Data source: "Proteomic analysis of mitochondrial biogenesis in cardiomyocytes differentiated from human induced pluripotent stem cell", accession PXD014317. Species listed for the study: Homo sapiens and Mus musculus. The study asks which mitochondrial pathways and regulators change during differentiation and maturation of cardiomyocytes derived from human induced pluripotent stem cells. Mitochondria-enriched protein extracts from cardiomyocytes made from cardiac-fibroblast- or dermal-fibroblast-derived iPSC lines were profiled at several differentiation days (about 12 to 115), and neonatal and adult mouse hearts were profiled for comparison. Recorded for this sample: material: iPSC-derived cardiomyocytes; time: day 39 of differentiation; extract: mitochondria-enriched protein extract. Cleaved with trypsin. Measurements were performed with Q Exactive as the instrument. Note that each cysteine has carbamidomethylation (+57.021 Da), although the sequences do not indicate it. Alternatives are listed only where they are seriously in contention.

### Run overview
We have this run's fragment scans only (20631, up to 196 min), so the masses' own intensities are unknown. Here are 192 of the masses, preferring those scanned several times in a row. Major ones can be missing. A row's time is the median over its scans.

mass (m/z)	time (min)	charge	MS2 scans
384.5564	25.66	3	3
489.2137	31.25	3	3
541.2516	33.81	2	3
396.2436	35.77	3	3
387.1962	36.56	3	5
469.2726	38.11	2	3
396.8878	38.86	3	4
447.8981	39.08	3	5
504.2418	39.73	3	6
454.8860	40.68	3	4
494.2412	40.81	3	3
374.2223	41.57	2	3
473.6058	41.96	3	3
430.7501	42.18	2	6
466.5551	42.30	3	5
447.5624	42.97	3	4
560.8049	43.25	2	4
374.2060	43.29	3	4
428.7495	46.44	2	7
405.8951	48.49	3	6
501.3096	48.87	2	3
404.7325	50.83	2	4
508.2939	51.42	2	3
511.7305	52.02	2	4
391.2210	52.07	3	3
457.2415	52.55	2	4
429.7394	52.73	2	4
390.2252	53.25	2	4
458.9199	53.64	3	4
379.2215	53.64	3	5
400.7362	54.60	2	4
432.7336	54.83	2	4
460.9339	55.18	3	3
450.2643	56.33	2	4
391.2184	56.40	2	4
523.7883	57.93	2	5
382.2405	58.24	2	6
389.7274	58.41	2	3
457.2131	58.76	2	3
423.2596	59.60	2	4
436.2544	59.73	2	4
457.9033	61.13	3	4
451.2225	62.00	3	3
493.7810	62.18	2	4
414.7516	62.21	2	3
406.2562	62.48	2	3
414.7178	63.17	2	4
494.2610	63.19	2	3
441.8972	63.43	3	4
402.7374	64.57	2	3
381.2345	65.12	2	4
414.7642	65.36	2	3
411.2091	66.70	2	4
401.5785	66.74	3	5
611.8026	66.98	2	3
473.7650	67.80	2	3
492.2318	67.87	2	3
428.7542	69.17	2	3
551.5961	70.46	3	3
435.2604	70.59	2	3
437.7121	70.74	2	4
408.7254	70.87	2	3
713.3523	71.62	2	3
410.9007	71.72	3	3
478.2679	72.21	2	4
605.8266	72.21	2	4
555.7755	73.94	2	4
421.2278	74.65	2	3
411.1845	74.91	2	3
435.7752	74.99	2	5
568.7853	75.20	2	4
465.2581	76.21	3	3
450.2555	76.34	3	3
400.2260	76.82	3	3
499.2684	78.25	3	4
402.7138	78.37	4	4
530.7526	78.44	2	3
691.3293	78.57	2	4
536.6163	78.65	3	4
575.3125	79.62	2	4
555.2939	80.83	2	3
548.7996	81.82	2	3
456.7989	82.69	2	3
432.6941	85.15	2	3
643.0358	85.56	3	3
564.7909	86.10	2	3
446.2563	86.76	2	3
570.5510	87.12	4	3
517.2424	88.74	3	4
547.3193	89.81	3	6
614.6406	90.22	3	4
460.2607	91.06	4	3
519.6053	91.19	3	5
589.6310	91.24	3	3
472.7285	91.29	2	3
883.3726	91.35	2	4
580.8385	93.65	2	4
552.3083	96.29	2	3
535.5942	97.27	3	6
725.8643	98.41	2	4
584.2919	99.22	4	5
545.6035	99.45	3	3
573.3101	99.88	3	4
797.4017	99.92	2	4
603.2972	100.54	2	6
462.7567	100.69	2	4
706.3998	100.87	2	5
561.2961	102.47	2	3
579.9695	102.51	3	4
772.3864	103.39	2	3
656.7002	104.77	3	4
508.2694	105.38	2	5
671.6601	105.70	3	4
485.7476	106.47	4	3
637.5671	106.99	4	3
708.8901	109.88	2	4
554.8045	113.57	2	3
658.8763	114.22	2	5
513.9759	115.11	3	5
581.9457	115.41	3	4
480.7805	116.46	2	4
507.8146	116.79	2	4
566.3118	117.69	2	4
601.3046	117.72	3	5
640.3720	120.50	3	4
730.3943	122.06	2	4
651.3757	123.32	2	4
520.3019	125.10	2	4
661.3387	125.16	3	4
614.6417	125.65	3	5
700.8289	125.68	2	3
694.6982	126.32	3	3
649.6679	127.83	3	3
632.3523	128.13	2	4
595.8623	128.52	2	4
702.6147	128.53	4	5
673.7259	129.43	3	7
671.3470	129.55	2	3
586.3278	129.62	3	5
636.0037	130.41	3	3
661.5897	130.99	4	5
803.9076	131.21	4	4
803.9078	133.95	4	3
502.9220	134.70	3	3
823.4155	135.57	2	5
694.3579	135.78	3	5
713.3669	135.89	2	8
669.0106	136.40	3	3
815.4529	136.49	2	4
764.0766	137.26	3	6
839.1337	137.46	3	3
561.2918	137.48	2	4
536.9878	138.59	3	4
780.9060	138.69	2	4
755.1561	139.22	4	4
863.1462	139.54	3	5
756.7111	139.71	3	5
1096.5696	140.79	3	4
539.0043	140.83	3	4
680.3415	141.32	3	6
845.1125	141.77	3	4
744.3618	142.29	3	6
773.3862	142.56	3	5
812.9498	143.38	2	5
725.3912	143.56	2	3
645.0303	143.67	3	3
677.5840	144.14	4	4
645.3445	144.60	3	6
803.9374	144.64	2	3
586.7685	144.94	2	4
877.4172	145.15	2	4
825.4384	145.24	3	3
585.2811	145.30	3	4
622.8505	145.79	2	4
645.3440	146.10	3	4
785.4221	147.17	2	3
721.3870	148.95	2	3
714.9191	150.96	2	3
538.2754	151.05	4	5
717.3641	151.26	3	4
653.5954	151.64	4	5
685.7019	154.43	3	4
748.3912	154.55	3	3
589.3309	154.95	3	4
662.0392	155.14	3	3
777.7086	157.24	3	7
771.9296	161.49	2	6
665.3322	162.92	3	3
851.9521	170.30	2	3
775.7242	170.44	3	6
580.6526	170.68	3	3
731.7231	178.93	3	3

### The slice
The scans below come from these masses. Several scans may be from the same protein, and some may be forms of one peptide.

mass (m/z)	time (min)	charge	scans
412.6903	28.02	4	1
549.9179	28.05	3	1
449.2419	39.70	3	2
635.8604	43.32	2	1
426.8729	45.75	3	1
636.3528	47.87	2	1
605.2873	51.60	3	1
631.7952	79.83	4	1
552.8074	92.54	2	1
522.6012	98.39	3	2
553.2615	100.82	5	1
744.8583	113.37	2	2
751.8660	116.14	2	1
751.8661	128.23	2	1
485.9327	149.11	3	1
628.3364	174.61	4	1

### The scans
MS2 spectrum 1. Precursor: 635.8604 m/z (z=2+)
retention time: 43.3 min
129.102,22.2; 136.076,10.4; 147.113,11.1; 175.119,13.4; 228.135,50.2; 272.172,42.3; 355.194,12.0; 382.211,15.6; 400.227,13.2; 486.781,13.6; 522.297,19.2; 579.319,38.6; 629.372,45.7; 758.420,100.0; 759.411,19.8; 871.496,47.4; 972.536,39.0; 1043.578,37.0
Interpreted peaks:
mz,ion
175.119,y1+ +R
272.172,y2+ +P
629.372,y5+ +TKQ
758.420,y6+ +E
972.536,y8+ +TL
486.781,y8++
1043.578,y9+ +A
522.297,y9++
579.319,y10++ +N
228.135,b2+ +IN
400.227,b4+ +AT
871.496,b8+
382.211,b4-H2O+
Best candidate: INATLETKQPR
Chance of being right: 0.99

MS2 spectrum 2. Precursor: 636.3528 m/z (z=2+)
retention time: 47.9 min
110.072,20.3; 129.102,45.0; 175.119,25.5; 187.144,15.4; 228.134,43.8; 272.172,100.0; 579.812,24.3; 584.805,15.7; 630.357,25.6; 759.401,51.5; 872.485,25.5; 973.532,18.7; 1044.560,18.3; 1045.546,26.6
Relative to scan 1, the neutral mass is about 0.98 Da heavier. Recurring here: scan 1's b2+, y1+ and y2+. Moved by the same mass, divided by the ion's charge: that scan's y5+ to 630.357, y6+ to 759.401, y8+ to 973.532, y10++ to 579.812.
Interpreted peaks:
mz,ion
175.119,y1+ +R
272.172,y2+ +P
630.357,y5+ +TKQ(deam)
759.401,y6+ +E
872.485,y7+ +L
973.532,y8+ +T
579.812,y10++ +NA
228.134,b2+ +IN
Best candidate: INATLETKQ(deam)PR
Chance of being right: 0.98

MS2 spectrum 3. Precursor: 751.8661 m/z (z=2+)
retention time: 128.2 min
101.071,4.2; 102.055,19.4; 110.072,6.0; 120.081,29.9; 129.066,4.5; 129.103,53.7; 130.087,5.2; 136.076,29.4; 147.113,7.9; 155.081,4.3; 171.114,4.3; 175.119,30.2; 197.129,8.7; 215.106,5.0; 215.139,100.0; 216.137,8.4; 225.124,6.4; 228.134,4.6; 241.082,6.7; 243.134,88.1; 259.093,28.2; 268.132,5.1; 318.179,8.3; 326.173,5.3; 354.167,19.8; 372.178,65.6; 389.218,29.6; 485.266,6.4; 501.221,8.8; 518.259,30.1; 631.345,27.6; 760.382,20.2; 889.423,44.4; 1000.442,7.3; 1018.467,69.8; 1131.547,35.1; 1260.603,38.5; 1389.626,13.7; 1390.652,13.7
Interpreted peaks:
mz,ion
175.119,y1+ +R
318.179,y2+ +E(me)
389.218,y3+ +A
518.259,y4+ +E
631.345,y5+ +L
760.382,y6+ +E
889.423,y7+ +E
1018.467,y8+ +E
1131.547,y9+ +L
1260.603,y10+ +E
1389.626,y11+ +E
243.134,b2+ +IE
372.178,b3+ +E
485.266,b4+ +L
501.221,y4-NH3+
1000.442,y8-H2O+
225.124,b2-H2O+
354.167,b3-H2O+
215.139,a2+
241.082,int(EE-H2O)
259.093,int(EE)
102.055,imm E
Best candidate: IEELEEELEAE(me)R
Chance of being right: 0.75
Also possible: IEELEEEIEAE(me)R (0.15)
These differ only by I and L, which have the same mass.

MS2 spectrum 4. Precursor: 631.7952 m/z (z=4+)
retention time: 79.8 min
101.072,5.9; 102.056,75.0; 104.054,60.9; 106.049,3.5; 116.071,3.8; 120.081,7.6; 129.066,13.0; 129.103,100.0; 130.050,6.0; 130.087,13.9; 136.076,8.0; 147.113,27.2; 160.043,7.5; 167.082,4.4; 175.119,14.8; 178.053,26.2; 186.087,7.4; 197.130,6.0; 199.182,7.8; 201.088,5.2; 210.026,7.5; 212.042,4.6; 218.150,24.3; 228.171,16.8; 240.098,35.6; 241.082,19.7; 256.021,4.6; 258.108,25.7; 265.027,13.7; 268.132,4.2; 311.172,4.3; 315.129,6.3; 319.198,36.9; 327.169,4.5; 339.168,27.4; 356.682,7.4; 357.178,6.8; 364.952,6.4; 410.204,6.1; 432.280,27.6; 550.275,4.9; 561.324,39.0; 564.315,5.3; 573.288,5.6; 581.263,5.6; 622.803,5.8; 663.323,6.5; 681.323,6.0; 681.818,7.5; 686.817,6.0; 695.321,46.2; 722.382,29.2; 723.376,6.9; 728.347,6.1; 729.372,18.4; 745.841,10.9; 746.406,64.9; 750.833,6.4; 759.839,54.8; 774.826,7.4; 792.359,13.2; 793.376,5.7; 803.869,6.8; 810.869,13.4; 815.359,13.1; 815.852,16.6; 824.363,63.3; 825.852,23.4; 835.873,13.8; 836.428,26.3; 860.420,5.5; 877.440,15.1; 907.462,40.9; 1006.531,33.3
Interpreted peaks:
mz,ion
147.113,y1+ +K
218.150,y2+ +A
319.198,y3+ +T
432.280,y4+ +L
561.324,y5+ +E
746.406,y7+ +NA
877.440,y8+ +M
228.171,b2+ +VK
573.288,b9++
695.321,b11++ +DE
759.839,b12++ +E
824.363,b13++ +E
129.103,y1-H2O+
130.087,y1-NH3+
729.372,y7-NH3+
860.420,y8-NH3+
750.833,b12-H2O++
815.359,b13-H2O++
815.852,b13-NH3++
186.087,int(NA)
201.088,int(AE)
315.129,int(NAE)
102.056,imm E
104.054,imm M
Best candidate: VKEM(ox)NERLEDEEEMNAELTAK
Chance of being right: 0.99

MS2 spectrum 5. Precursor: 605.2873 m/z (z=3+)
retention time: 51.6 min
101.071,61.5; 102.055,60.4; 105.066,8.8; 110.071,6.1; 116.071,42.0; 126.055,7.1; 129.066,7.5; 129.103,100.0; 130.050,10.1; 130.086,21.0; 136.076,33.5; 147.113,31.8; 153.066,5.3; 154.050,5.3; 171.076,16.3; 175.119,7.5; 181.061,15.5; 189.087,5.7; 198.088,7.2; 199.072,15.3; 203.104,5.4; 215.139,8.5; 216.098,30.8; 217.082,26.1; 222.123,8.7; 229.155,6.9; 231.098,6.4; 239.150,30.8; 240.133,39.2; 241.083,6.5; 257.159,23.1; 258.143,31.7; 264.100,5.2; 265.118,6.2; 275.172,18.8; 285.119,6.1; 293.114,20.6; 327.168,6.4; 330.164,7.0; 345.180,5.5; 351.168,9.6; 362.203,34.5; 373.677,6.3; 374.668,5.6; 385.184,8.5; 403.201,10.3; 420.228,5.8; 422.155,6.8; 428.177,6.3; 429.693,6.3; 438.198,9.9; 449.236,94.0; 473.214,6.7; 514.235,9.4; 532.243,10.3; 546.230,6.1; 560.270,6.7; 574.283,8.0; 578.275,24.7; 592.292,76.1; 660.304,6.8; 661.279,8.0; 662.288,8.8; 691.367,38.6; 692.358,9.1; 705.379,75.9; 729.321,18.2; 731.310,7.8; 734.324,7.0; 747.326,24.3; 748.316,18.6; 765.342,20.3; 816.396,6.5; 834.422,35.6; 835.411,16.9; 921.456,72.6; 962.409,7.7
Interpreted peaks:
mz,ion
147.113,y1+ +K
275.172,y2+ +Q
362.203,y3+ +S
449.236,y4+ +S
592.292,y5+ +E(me)
705.379,y6+ +L
834.422,y7+ +E
921.456,y8+ +S
257.159,b2+ +QK
420.228,b3+ +Y
765.342,b6+ +EES
129.103,y1-H2O+
130.086,y1-NH3+
258.143,y2-NH3+
345.180,y3-NH3+
574.283,y5-H2O+
239.150,b2-H2O+
240.133,b2-NH3+
403.201,b3-NH3+
532.243,b4-NH3+
660.304,b5-H2O+
661.279,b5-NH3+
747.326,b6-H2O+
748.316,b6-NH3+
438.198,b7-H2O++
546.230,b9-H2O++
101.071,a1+
189.087,int(ES-CO)
198.088,int(SQ-H2O)
199.072,int(ES-H2O)
203.104,int(E(me)S-CO)
216.098,int(SQ)
217.082,int(ES)
231.098,int(E(me)S)
265.118,int(YE-CO)
293.114,int(YE)
330.164,int(SEL)
422.155,int(YEE)
102.055,imm E
136.076,imm Y
Best candidate: QKYEESQSELE(me)SSQK
Chance of being right: 0.80
Also possible: QKYEESQSE(me)LESSQK (0.10)
Too few site-determining ions to place the modification firmly.

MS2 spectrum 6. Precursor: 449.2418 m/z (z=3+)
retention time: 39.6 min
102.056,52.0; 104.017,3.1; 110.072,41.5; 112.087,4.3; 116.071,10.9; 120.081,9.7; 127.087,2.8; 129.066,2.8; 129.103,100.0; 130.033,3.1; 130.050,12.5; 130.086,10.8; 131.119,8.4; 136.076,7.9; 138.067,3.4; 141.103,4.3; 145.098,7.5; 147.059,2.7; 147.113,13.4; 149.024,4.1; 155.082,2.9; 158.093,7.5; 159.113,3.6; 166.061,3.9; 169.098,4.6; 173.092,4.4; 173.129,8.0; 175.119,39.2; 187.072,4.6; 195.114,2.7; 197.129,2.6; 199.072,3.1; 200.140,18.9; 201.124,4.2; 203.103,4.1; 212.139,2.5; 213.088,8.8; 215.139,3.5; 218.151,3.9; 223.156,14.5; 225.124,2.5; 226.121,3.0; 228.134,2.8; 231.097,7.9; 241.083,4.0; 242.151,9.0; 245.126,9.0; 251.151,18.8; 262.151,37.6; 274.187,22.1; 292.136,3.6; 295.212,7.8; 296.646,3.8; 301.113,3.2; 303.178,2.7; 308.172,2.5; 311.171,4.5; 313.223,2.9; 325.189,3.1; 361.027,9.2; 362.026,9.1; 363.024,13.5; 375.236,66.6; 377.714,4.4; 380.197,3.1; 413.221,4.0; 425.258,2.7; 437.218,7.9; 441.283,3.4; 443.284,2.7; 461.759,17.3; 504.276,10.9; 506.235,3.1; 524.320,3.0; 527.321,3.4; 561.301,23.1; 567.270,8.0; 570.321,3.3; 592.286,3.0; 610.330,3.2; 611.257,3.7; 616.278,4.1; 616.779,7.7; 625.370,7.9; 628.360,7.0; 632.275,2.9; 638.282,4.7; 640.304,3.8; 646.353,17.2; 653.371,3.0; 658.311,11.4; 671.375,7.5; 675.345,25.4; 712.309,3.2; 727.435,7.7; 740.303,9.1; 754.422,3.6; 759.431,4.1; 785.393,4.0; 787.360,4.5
Interpreted peaks:
mz,ion
175.119,y1+ +R
262.151,y2+ +S
375.236,y3+ +L
504.276,y4+ +E
561.301,y5+ +G
675.345,y6+ +N
200.140,b2+ +AK
313.223,b3+ +L
441.283,b4+ +Q
671.375,b6+ +TE
158.093,y1-NH3+
245.126,y2-NH3+
658.311,y6-NH3+
787.360,y7-NH3+
295.212,b3-H2O+
212.139,b4-H2O++
524.320,b5-H2O+
301.113,int(ENG)
102.056,imm E
112.087,imm R-NH3
Best candidate: AKLQTENGELSR
Chance of being right: 0.99

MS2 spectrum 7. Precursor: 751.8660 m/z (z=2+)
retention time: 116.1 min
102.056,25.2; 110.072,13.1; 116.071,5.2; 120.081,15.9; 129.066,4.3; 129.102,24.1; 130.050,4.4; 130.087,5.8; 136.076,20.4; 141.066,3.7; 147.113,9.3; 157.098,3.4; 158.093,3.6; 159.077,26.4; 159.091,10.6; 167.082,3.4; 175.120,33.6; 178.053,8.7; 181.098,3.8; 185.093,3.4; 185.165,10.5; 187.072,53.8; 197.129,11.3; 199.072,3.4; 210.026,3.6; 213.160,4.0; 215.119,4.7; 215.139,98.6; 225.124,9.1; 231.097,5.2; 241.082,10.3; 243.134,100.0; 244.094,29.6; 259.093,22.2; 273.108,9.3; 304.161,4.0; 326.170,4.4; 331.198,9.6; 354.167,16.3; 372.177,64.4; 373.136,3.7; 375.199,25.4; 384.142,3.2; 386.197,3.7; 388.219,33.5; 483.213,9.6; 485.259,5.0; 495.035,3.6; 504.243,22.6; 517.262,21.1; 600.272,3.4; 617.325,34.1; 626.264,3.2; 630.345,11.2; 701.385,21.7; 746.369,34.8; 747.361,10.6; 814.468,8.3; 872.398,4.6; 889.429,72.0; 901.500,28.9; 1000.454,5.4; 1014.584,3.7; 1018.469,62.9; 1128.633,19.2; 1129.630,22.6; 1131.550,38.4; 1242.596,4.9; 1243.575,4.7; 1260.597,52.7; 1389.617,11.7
Interpreted peaks:
mz,ion
175.120,y1+ +R
304.161,y2+ +E
375.199,y3+ +A
504.243,y4+ +E
617.325,y5+ +L
746.369,y6+ +E
889.429,y7+ +E(me)
1018.469,y8+ +E
1131.550,y9+ +L
1260.597,y10+ +E
243.134,b2+ +IE
372.177,b3+ +E
485.259,b4+ +L
158.093,y1-NH3+
872.398,y7-NH3+
1000.454,y8-H2O+
1242.596,y10-H2O+
1243.575,y10-NH3+
225.124,b2-H2O+
354.167,b3-H2O+
215.139,a2+
231.097,int(EE-CO)
241.082,int(EE-H2O)
259.093,int(EE)
273.108,int(EE(me))
102.056,imm E
Best candidate: IEELEE(me)ELEAER
Chance of being right: 0.75
Also possible: IEELEE(me)EIEAER (0.15)
These differ only by I and L, which have the same mass.

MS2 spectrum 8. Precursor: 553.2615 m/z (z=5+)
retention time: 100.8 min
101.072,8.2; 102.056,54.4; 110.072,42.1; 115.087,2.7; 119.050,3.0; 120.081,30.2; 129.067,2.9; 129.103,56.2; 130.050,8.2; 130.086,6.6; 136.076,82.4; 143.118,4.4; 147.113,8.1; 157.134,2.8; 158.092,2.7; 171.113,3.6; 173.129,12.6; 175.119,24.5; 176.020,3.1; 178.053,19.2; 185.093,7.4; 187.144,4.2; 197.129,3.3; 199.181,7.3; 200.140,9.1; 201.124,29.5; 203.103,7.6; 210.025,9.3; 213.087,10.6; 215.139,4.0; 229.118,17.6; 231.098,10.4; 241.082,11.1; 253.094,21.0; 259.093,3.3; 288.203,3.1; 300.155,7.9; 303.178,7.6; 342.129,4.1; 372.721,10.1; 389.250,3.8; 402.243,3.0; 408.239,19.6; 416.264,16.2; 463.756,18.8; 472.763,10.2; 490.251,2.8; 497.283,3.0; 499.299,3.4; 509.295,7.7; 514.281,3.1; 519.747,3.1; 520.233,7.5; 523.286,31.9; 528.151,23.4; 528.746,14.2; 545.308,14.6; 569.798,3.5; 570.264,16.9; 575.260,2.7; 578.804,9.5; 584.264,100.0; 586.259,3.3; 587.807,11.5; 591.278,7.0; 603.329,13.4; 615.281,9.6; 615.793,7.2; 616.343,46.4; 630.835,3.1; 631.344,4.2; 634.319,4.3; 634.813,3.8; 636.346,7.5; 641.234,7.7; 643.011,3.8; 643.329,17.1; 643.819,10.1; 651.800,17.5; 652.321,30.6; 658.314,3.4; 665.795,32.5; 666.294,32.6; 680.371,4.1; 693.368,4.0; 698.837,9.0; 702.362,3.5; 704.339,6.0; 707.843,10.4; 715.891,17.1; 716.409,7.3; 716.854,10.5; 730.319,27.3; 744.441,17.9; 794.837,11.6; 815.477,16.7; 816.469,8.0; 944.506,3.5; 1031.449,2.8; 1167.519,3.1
Interpreted peaks:
mz,ion
175.119,y1+ +R
303.178,y2+ +Q
416.264,y3+ +L
545.308,y4+ +E
616.343,y5+ +A
744.441,y6+ +K
372.721,y6++
815.477,y7+ +A
408.239,y7++
944.506,y8+ +E
472.763,y8++
523.286,y9++ +T
587.807,y10++ +E
652.321,y11++ +E
716.854,y12++ +E
253.094,b2+ +HD
528.151,b4+ +CD
641.234,b5+ +L
520.233,b8++ +LRE
1167.519,b9+ +Q
584.264,b9++
665.795,b10++ +Y
730.319,b11++ +E
794.837,b12++ +E
158.092,y1-NH3+
300.155,y5-NH3++
463.756,y8-H2O++
514.281,y9-H2O++
578.804,y10-H2O++
643.329,y11-H2O++
643.819,y11-NH3++
707.843,y12-H2O++
575.260,b9-H2O++
200.140,int(AK)
201.124,int(DL-CO)
203.103,int(ET-CO)
213.087,int(ET-H2O)
229.118,int(DL)
231.098,int(ET)
241.082,int(EE-H2O)
259.093,int(EE)
101.072,imm Q
102.056,imm E
110.072,imm H
136.076,imm Y
666.294,b10++ isotope
Best candidate: HDCDLLREQYEEETEAKAELQR
Chance of being right: 0.99

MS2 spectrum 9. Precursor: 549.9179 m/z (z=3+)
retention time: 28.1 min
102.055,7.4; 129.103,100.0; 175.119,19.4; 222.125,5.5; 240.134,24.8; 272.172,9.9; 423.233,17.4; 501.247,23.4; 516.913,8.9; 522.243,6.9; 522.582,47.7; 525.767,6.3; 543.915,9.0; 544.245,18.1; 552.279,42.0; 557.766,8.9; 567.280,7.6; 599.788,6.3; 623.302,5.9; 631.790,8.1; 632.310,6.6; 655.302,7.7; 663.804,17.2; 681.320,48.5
Interpreted peaks:
mz,ion
175.119,y1+ +R
423.233,y3+ +FT
552.279,y4+ +E
681.320,y5+ +E
522.243,y8++ +SM(ox)K
557.766,y9++ +A
525.767,y9-CH4SO++
240.134,b2-H2O+
102.055,a1+
543.915,precursor-H2O+++
544.245,precursor-NH3+++
Best candidate: EKEM(ox)ASM(ox)KEEFTR
Chance of being right: 0.99

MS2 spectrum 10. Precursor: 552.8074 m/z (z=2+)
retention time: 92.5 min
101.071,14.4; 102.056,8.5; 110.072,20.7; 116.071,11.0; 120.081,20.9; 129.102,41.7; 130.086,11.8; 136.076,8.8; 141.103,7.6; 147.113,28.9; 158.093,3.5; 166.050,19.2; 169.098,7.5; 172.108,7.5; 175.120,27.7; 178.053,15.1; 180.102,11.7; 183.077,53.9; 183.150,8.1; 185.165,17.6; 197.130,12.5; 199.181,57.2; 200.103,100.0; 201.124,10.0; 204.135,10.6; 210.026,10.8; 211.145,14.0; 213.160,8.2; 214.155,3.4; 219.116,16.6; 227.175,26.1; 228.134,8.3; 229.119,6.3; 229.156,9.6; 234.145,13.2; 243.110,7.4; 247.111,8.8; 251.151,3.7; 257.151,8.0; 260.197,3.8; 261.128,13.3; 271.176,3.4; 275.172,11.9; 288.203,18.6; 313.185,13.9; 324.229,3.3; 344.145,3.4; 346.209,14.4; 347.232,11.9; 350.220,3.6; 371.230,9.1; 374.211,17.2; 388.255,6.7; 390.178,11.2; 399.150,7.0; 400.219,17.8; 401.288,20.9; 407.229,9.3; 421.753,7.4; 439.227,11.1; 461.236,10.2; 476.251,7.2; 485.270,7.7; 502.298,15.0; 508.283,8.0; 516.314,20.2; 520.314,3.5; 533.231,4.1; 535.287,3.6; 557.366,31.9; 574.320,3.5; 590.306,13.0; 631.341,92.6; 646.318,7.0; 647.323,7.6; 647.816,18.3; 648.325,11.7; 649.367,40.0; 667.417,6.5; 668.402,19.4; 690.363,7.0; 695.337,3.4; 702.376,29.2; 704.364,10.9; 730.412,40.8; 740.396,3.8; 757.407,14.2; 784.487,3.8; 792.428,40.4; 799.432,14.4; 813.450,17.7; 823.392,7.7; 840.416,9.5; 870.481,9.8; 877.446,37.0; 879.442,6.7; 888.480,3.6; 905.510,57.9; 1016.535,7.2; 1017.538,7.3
Interpreted peaks:
mz,ion
147.113,y1+ +K
260.197,y2+ +I
388.255,y3+ +Q
502.298,y4+ +N
649.367,y5+ +F
792.428,y6+ +E(me)
905.510,y7+ +L
200.103,b2+ +AQ
313.185,b3+ +L
129.102,y1-H2O+
130.086,y1-NH3+
371.230,y3-NH3+
485.270,y4-NH3+
888.480,y7-NH3+
1016.535,y8-NH3+
508.283,y8-H2O++
183.077,b2-NH3+
172.108,a2+
390.178,int(FNQ)
101.071,imm Q
120.081,imm F
1017.538,y8-NH3+ isotope
Best candidate: AQLE(me)FNQIK
Chance of being right: 0.90

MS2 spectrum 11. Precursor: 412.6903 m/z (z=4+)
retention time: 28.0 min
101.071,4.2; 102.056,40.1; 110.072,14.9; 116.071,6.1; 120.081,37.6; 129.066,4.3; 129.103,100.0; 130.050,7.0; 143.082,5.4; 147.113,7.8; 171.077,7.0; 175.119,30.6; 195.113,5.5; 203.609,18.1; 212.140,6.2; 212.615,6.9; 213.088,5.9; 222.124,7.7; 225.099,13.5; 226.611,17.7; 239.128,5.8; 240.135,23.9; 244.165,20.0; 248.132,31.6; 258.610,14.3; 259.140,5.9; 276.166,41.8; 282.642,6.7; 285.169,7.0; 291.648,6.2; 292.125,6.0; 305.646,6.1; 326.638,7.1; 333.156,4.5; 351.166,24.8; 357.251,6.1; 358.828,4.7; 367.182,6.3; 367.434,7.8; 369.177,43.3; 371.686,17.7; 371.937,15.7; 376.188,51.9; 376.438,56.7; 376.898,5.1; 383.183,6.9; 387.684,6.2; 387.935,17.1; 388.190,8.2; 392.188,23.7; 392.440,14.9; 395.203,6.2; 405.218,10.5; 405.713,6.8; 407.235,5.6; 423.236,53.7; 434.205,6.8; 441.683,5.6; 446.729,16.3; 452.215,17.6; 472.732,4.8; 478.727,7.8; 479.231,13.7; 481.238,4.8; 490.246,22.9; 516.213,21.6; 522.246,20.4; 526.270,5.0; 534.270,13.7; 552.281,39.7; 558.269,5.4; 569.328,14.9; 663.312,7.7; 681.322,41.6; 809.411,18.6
The same neutral mass as scan 9, at another charge and at about the same time. Recurring here: that scan's y1+, y3+, y4+, y5+ and y8++.
Interpreted peaks:
mz,ion
175.119,y1+ +R
276.166,y2+ +T
423.236,y3+ +F
552.281,y4+ +E
681.322,y5+ +E
809.411,y6+ +K
405.218,y6++
478.727,y7++ +M(ox)
522.246,y8++ +S
259.140,y2-NH3+
203.609,y3-NH3++
534.270,y4-H2O+
663.312,y5-H2O+
446.729,y7-CH4SO++
490.246,y8-CH4SO++
240.135,b2-H2O+
369.177,b3-H2O+
516.213,b4-H2O+
258.610,b4-H2O++
102.056,a1+
434.205,int(ASM(ox)K)
120.081,imm F
Best candidate: EKEM(ox)ASM(ox)KEEFTR
Chance of being right: 0.99

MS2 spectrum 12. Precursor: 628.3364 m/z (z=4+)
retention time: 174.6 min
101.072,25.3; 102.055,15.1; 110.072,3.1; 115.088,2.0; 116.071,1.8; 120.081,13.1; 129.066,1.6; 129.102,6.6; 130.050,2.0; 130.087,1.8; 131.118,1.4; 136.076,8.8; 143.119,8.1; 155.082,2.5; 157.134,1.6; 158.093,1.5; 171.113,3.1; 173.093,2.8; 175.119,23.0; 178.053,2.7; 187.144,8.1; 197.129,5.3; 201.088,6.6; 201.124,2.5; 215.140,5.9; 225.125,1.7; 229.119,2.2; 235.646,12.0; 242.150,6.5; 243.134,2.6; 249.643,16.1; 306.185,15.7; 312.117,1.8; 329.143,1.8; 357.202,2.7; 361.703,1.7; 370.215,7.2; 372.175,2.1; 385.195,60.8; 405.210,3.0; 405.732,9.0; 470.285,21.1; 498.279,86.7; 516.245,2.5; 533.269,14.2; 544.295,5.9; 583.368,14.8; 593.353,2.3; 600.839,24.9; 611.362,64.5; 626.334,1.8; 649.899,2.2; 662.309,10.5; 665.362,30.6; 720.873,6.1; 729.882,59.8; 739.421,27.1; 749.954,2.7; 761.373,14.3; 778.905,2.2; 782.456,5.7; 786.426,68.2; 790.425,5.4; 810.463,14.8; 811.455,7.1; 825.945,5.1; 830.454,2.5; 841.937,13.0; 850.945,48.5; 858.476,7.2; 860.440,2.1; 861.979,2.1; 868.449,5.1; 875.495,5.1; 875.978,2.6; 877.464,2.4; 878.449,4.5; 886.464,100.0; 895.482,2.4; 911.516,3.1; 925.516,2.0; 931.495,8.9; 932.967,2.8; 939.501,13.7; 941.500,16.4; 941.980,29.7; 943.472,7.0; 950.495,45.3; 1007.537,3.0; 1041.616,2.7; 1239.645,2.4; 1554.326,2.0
Interpreted peaks:
mz,ion
175.119,y1+ +R
405.210,y3+ +TE
533.269,y4+ +Q
662.309,y5+ +E
761.373,y6+ +V
860.440,y7+ +V
931.495,y8+ +A
544.295,y9++ +R
600.839,y10++ +L
665.362,y11++ +E
729.882,y12++ +E
786.426,y13++ +L
850.945,y14++ +E
886.464,y15++ +A
950.495,y16++ +Q
385.195,b3+ +RNN
498.279,b4+ +L
249.643,b4++
611.362,b5+ +L
306.185,b5++
739.421,b6+ +Q
370.215,b6++
810.463,b7+ +A
405.732,b7++
939.501,b8+ +E
790.425,b13++
825.945,b14++ +A
158.093,y1-NH3+
516.245,y4-NH3+
720.873,y12-H2O++
841.937,y14-H2O++
877.464,y15-H2O++
941.980,y16-NH3++
593.353,b5-H2O+
361.703,b6-NH3++
357.202,a3+
470.285,a4+
583.368,a5+
143.119,int(AV-CO)
171.113,int(AV)
173.093,int(AE-CO)
201.088,int(AE)
201.124,int(VE-CO)
215.140,int(EL-CO)
225.125,int(EL-H2O)
229.119,int(VE)
242.150,int(LQ)
243.134,int(EL)
329.143,int(QAE)
372.175,int(ELE)
101.072,imm Q
102.055,imm E
Best candidate: RNNLLQAELEELRAVVEQTER
Chance of being right: 0.90

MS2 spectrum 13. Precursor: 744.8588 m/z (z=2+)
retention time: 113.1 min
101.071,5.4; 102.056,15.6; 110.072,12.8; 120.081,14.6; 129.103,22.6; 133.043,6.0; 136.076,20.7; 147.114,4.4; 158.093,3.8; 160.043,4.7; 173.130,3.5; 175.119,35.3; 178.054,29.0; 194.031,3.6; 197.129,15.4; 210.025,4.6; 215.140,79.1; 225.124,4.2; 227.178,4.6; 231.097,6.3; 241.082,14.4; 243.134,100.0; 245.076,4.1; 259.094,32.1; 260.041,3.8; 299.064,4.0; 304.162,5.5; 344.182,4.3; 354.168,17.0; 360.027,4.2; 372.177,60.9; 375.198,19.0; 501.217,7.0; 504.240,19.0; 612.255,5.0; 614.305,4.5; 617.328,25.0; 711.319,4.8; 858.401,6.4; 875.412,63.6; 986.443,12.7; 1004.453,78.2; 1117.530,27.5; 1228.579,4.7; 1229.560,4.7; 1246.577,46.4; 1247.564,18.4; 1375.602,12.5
Interpreted peaks:
mz,ion
175.119,y1+ +R
304.162,y2+ +E
375.198,y3+ +A
504.240,y4+ +E
617.328,y5+ +I
875.412,y7+ +EE
1004.453,y8+ +E
1117.530,y9+ +L
1246.577,y10+ +E
243.134,b2+ +IE
372.177,b3+ +E
614.305,b5+ +LE
158.093,y1-NH3+
986.443,y8-H2O+
1228.579,y10-H2O+
1229.560,y10-NH3+
225.124,b2-H2O+
354.168,b3-H2O+
215.140,a2+
344.182,a3+
231.097,int(EE-CO)
241.082,int(EE-H2O)
259.094,int(EE)
501.217,int(EELE)
102.056,imm E
Best candidate: IEELEEEIEAER
Chance of being right: 0.50
Also possible: IEELEEELEAER (0.50)
These differ only by I and L, which have the same mass.

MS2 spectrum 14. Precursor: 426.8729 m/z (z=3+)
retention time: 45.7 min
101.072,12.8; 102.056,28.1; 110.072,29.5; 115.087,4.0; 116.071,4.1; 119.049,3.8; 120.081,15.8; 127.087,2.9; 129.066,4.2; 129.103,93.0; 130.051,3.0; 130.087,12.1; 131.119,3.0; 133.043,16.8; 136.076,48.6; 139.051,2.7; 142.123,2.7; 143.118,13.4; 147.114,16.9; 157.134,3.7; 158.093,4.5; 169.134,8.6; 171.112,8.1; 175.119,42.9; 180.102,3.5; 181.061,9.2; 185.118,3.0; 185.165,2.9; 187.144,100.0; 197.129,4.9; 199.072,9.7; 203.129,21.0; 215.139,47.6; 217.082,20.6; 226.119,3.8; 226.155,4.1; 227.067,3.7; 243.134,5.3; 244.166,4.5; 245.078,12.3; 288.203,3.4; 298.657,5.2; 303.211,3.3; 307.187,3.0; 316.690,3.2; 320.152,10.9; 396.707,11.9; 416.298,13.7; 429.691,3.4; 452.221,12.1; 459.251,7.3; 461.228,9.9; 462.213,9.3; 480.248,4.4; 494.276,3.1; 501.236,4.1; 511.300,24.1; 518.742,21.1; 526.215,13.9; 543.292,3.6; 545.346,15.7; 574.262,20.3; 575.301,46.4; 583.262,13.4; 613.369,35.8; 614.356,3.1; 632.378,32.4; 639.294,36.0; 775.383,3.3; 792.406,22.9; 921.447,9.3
Interpreted peaks:
mz,ion
175.119,y1+ +R
303.211,y2+ +K
416.298,y3+ +L
545.346,y4+ +E
632.378,y5+ +S
316.690,y5++
792.406,y6+ +C
396.707,y6++
921.447,y7+ +E
461.228,y7++
518.742,y8++ +D
583.262,y9++ +E
243.134,b2+ +LE
158.093,y1-NH3+
775.383,y6-NH3+
452.221,y7-H2O++
574.262,y9-H2O++
215.139,a2+
102.056,imm E
133.043,imm C(cam)
Best candidate: LEDECSELKR
Chance of being right: 0.99

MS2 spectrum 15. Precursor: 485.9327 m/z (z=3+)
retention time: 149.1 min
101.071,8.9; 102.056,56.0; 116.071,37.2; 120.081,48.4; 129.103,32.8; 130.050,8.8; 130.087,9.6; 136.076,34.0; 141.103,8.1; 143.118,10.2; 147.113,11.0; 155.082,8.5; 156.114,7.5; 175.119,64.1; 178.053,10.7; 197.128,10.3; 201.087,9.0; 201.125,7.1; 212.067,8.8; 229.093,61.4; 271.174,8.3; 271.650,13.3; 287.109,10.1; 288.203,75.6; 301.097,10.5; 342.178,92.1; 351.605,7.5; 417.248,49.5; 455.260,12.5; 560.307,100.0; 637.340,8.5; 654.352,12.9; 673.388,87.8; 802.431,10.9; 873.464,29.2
Interpreted peaks:
mz,ion
175.119,y1+ +R
288.203,y2+ +L
417.248,y3+ +E
560.307,y4+ +E(me)
673.388,y5+ +L
802.431,y6+ +E
873.464,y7+ +A
229.093,b2+ +NN
342.178,b3+ +L
455.260,b4+ +L
654.352,b6+ +QA
271.174,y2-NH3+
271.650,y4-H2O++
212.067,b2-NH3+
637.340,b6-NH3+
201.087,int(AE)
101.071,imm Q
102.056,imm E
Best candidate: NNLLQAELE(me)ELR
Chance of being right: 0.85
Also possible: another sequence or form (0.15)

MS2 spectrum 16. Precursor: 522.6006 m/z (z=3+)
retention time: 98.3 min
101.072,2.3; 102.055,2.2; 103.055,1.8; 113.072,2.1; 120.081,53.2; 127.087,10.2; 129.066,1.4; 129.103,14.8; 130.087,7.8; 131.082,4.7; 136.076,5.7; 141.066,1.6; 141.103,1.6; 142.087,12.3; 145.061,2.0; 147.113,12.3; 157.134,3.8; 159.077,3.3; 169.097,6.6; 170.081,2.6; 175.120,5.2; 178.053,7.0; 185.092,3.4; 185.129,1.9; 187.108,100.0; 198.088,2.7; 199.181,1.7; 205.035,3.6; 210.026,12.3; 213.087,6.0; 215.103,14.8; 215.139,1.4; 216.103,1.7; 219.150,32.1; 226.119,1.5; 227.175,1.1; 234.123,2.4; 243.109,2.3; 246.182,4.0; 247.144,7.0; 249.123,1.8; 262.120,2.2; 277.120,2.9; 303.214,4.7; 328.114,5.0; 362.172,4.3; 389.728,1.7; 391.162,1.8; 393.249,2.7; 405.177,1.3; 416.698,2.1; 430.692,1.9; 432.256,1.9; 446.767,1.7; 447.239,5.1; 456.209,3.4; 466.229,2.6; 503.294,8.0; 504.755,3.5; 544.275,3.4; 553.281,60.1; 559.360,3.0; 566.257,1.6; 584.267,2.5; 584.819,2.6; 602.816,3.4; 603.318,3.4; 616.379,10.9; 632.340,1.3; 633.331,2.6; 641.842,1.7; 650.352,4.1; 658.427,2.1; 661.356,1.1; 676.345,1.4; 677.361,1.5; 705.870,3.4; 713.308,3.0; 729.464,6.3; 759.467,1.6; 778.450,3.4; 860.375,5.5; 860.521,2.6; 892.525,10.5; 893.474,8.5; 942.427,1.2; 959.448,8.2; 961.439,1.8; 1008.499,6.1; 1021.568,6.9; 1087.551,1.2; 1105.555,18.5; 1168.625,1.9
Interpreted peaks:
mz,ion
147.113,y1+ +K
246.182,y2+ +V
393.249,y3+ +F
650.352,y5+ +QE
778.450,y6+ +K
389.728,y6++
893.474,y7+ +D
447.239,y7++
1008.499,y8+ +D
504.755,y8++
1105.555,y9+ +P
553.281,y9++
602.816,y10++ +V
676.345,y11++ +F
215.103,b2+ +DV
362.172,b3+ +F
129.103,y1-H2O+
130.087,y1-NH3+
632.340,y5-H2O+
633.331,y5-NH3+
1087.551,y9-H2O+
544.275,y9-H2O++
187.108,a2+
185.092,int(PD-CO)
213.087,int(PD)
219.150,int(VF-CO)
247.144,int(VF)
249.123,int(EF-CO)
277.120,int(EF)
328.114,int(PDD)
405.177,int(QEF)
456.209,int(PDDK)
584.267,int(PDDKQ)
713.308,int(PDDKQE)
101.072,imm Q
102.055,imm E
120.081,imm F
603.318,y10++ isotope
Best candidate: DVFVPDDKQEFVK
Chance of being right: 0.99

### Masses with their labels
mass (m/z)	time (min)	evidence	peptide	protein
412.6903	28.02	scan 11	EKEM(ox)ASM(ox)KEEFTR	MYH7
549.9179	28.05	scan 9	EKEM(ox)ASM(ox)KEEFTR	MYH7
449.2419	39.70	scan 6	AKLQTENGELSR	MYH7
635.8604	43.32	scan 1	INATLETKQPR	MYH7 (or a close relative)
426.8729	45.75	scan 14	LEDECSELKR	MYH7
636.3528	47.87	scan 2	INATLETKQ(deam)PR	MYH7 (or a close relative)
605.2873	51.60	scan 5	QKYEESQSELE(me)SSQK (site uncertain)	MYH7 (or a close relative)
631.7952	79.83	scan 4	VKEM(ox)NERLEDEEEMNAELTAK	MYH7 (or a close relative)
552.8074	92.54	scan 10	AQLE(me)FNQIK	MYH7 (or a close relative)
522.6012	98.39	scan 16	DVFVPDDKQEFVK	MYH7
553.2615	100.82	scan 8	HDCDLLREQYEEETEAKAELQR	MYH7 (or a close relative)
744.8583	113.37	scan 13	IEELEEEIEAER (I or L uncertain)	MYH7 (or a close relative)
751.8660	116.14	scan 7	IEELEE(me)ELEAER (I or L uncertain)	MYH7 (or a close relative)
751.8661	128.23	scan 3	IEELEEELEAE(me)R (I or L uncertain)	MYH7 (or a close relative)
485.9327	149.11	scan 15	NNLLQAELE(me)ELR	MYH7 (or a close relative)
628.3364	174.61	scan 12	RNNLLQAELEELRAVVEQTER	MYH7 (or a close relative)

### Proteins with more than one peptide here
- Scans 1, 2, 3, 4, 5, 6, 7, 8, 9, 10, 11, 12, 13, 14, 15 and 16: 13 peptides of Myosin-7 (MYH7, P12883). These scans cover residues 36-48, 443-453, 846-858, 919-939, 943-952, 1115-1126, 1278-1289, 1338-1359, 1458-1472, 1561-1569 and 1677-1697 of its 1935 residues. 9 of the peptides could also come from a close relative.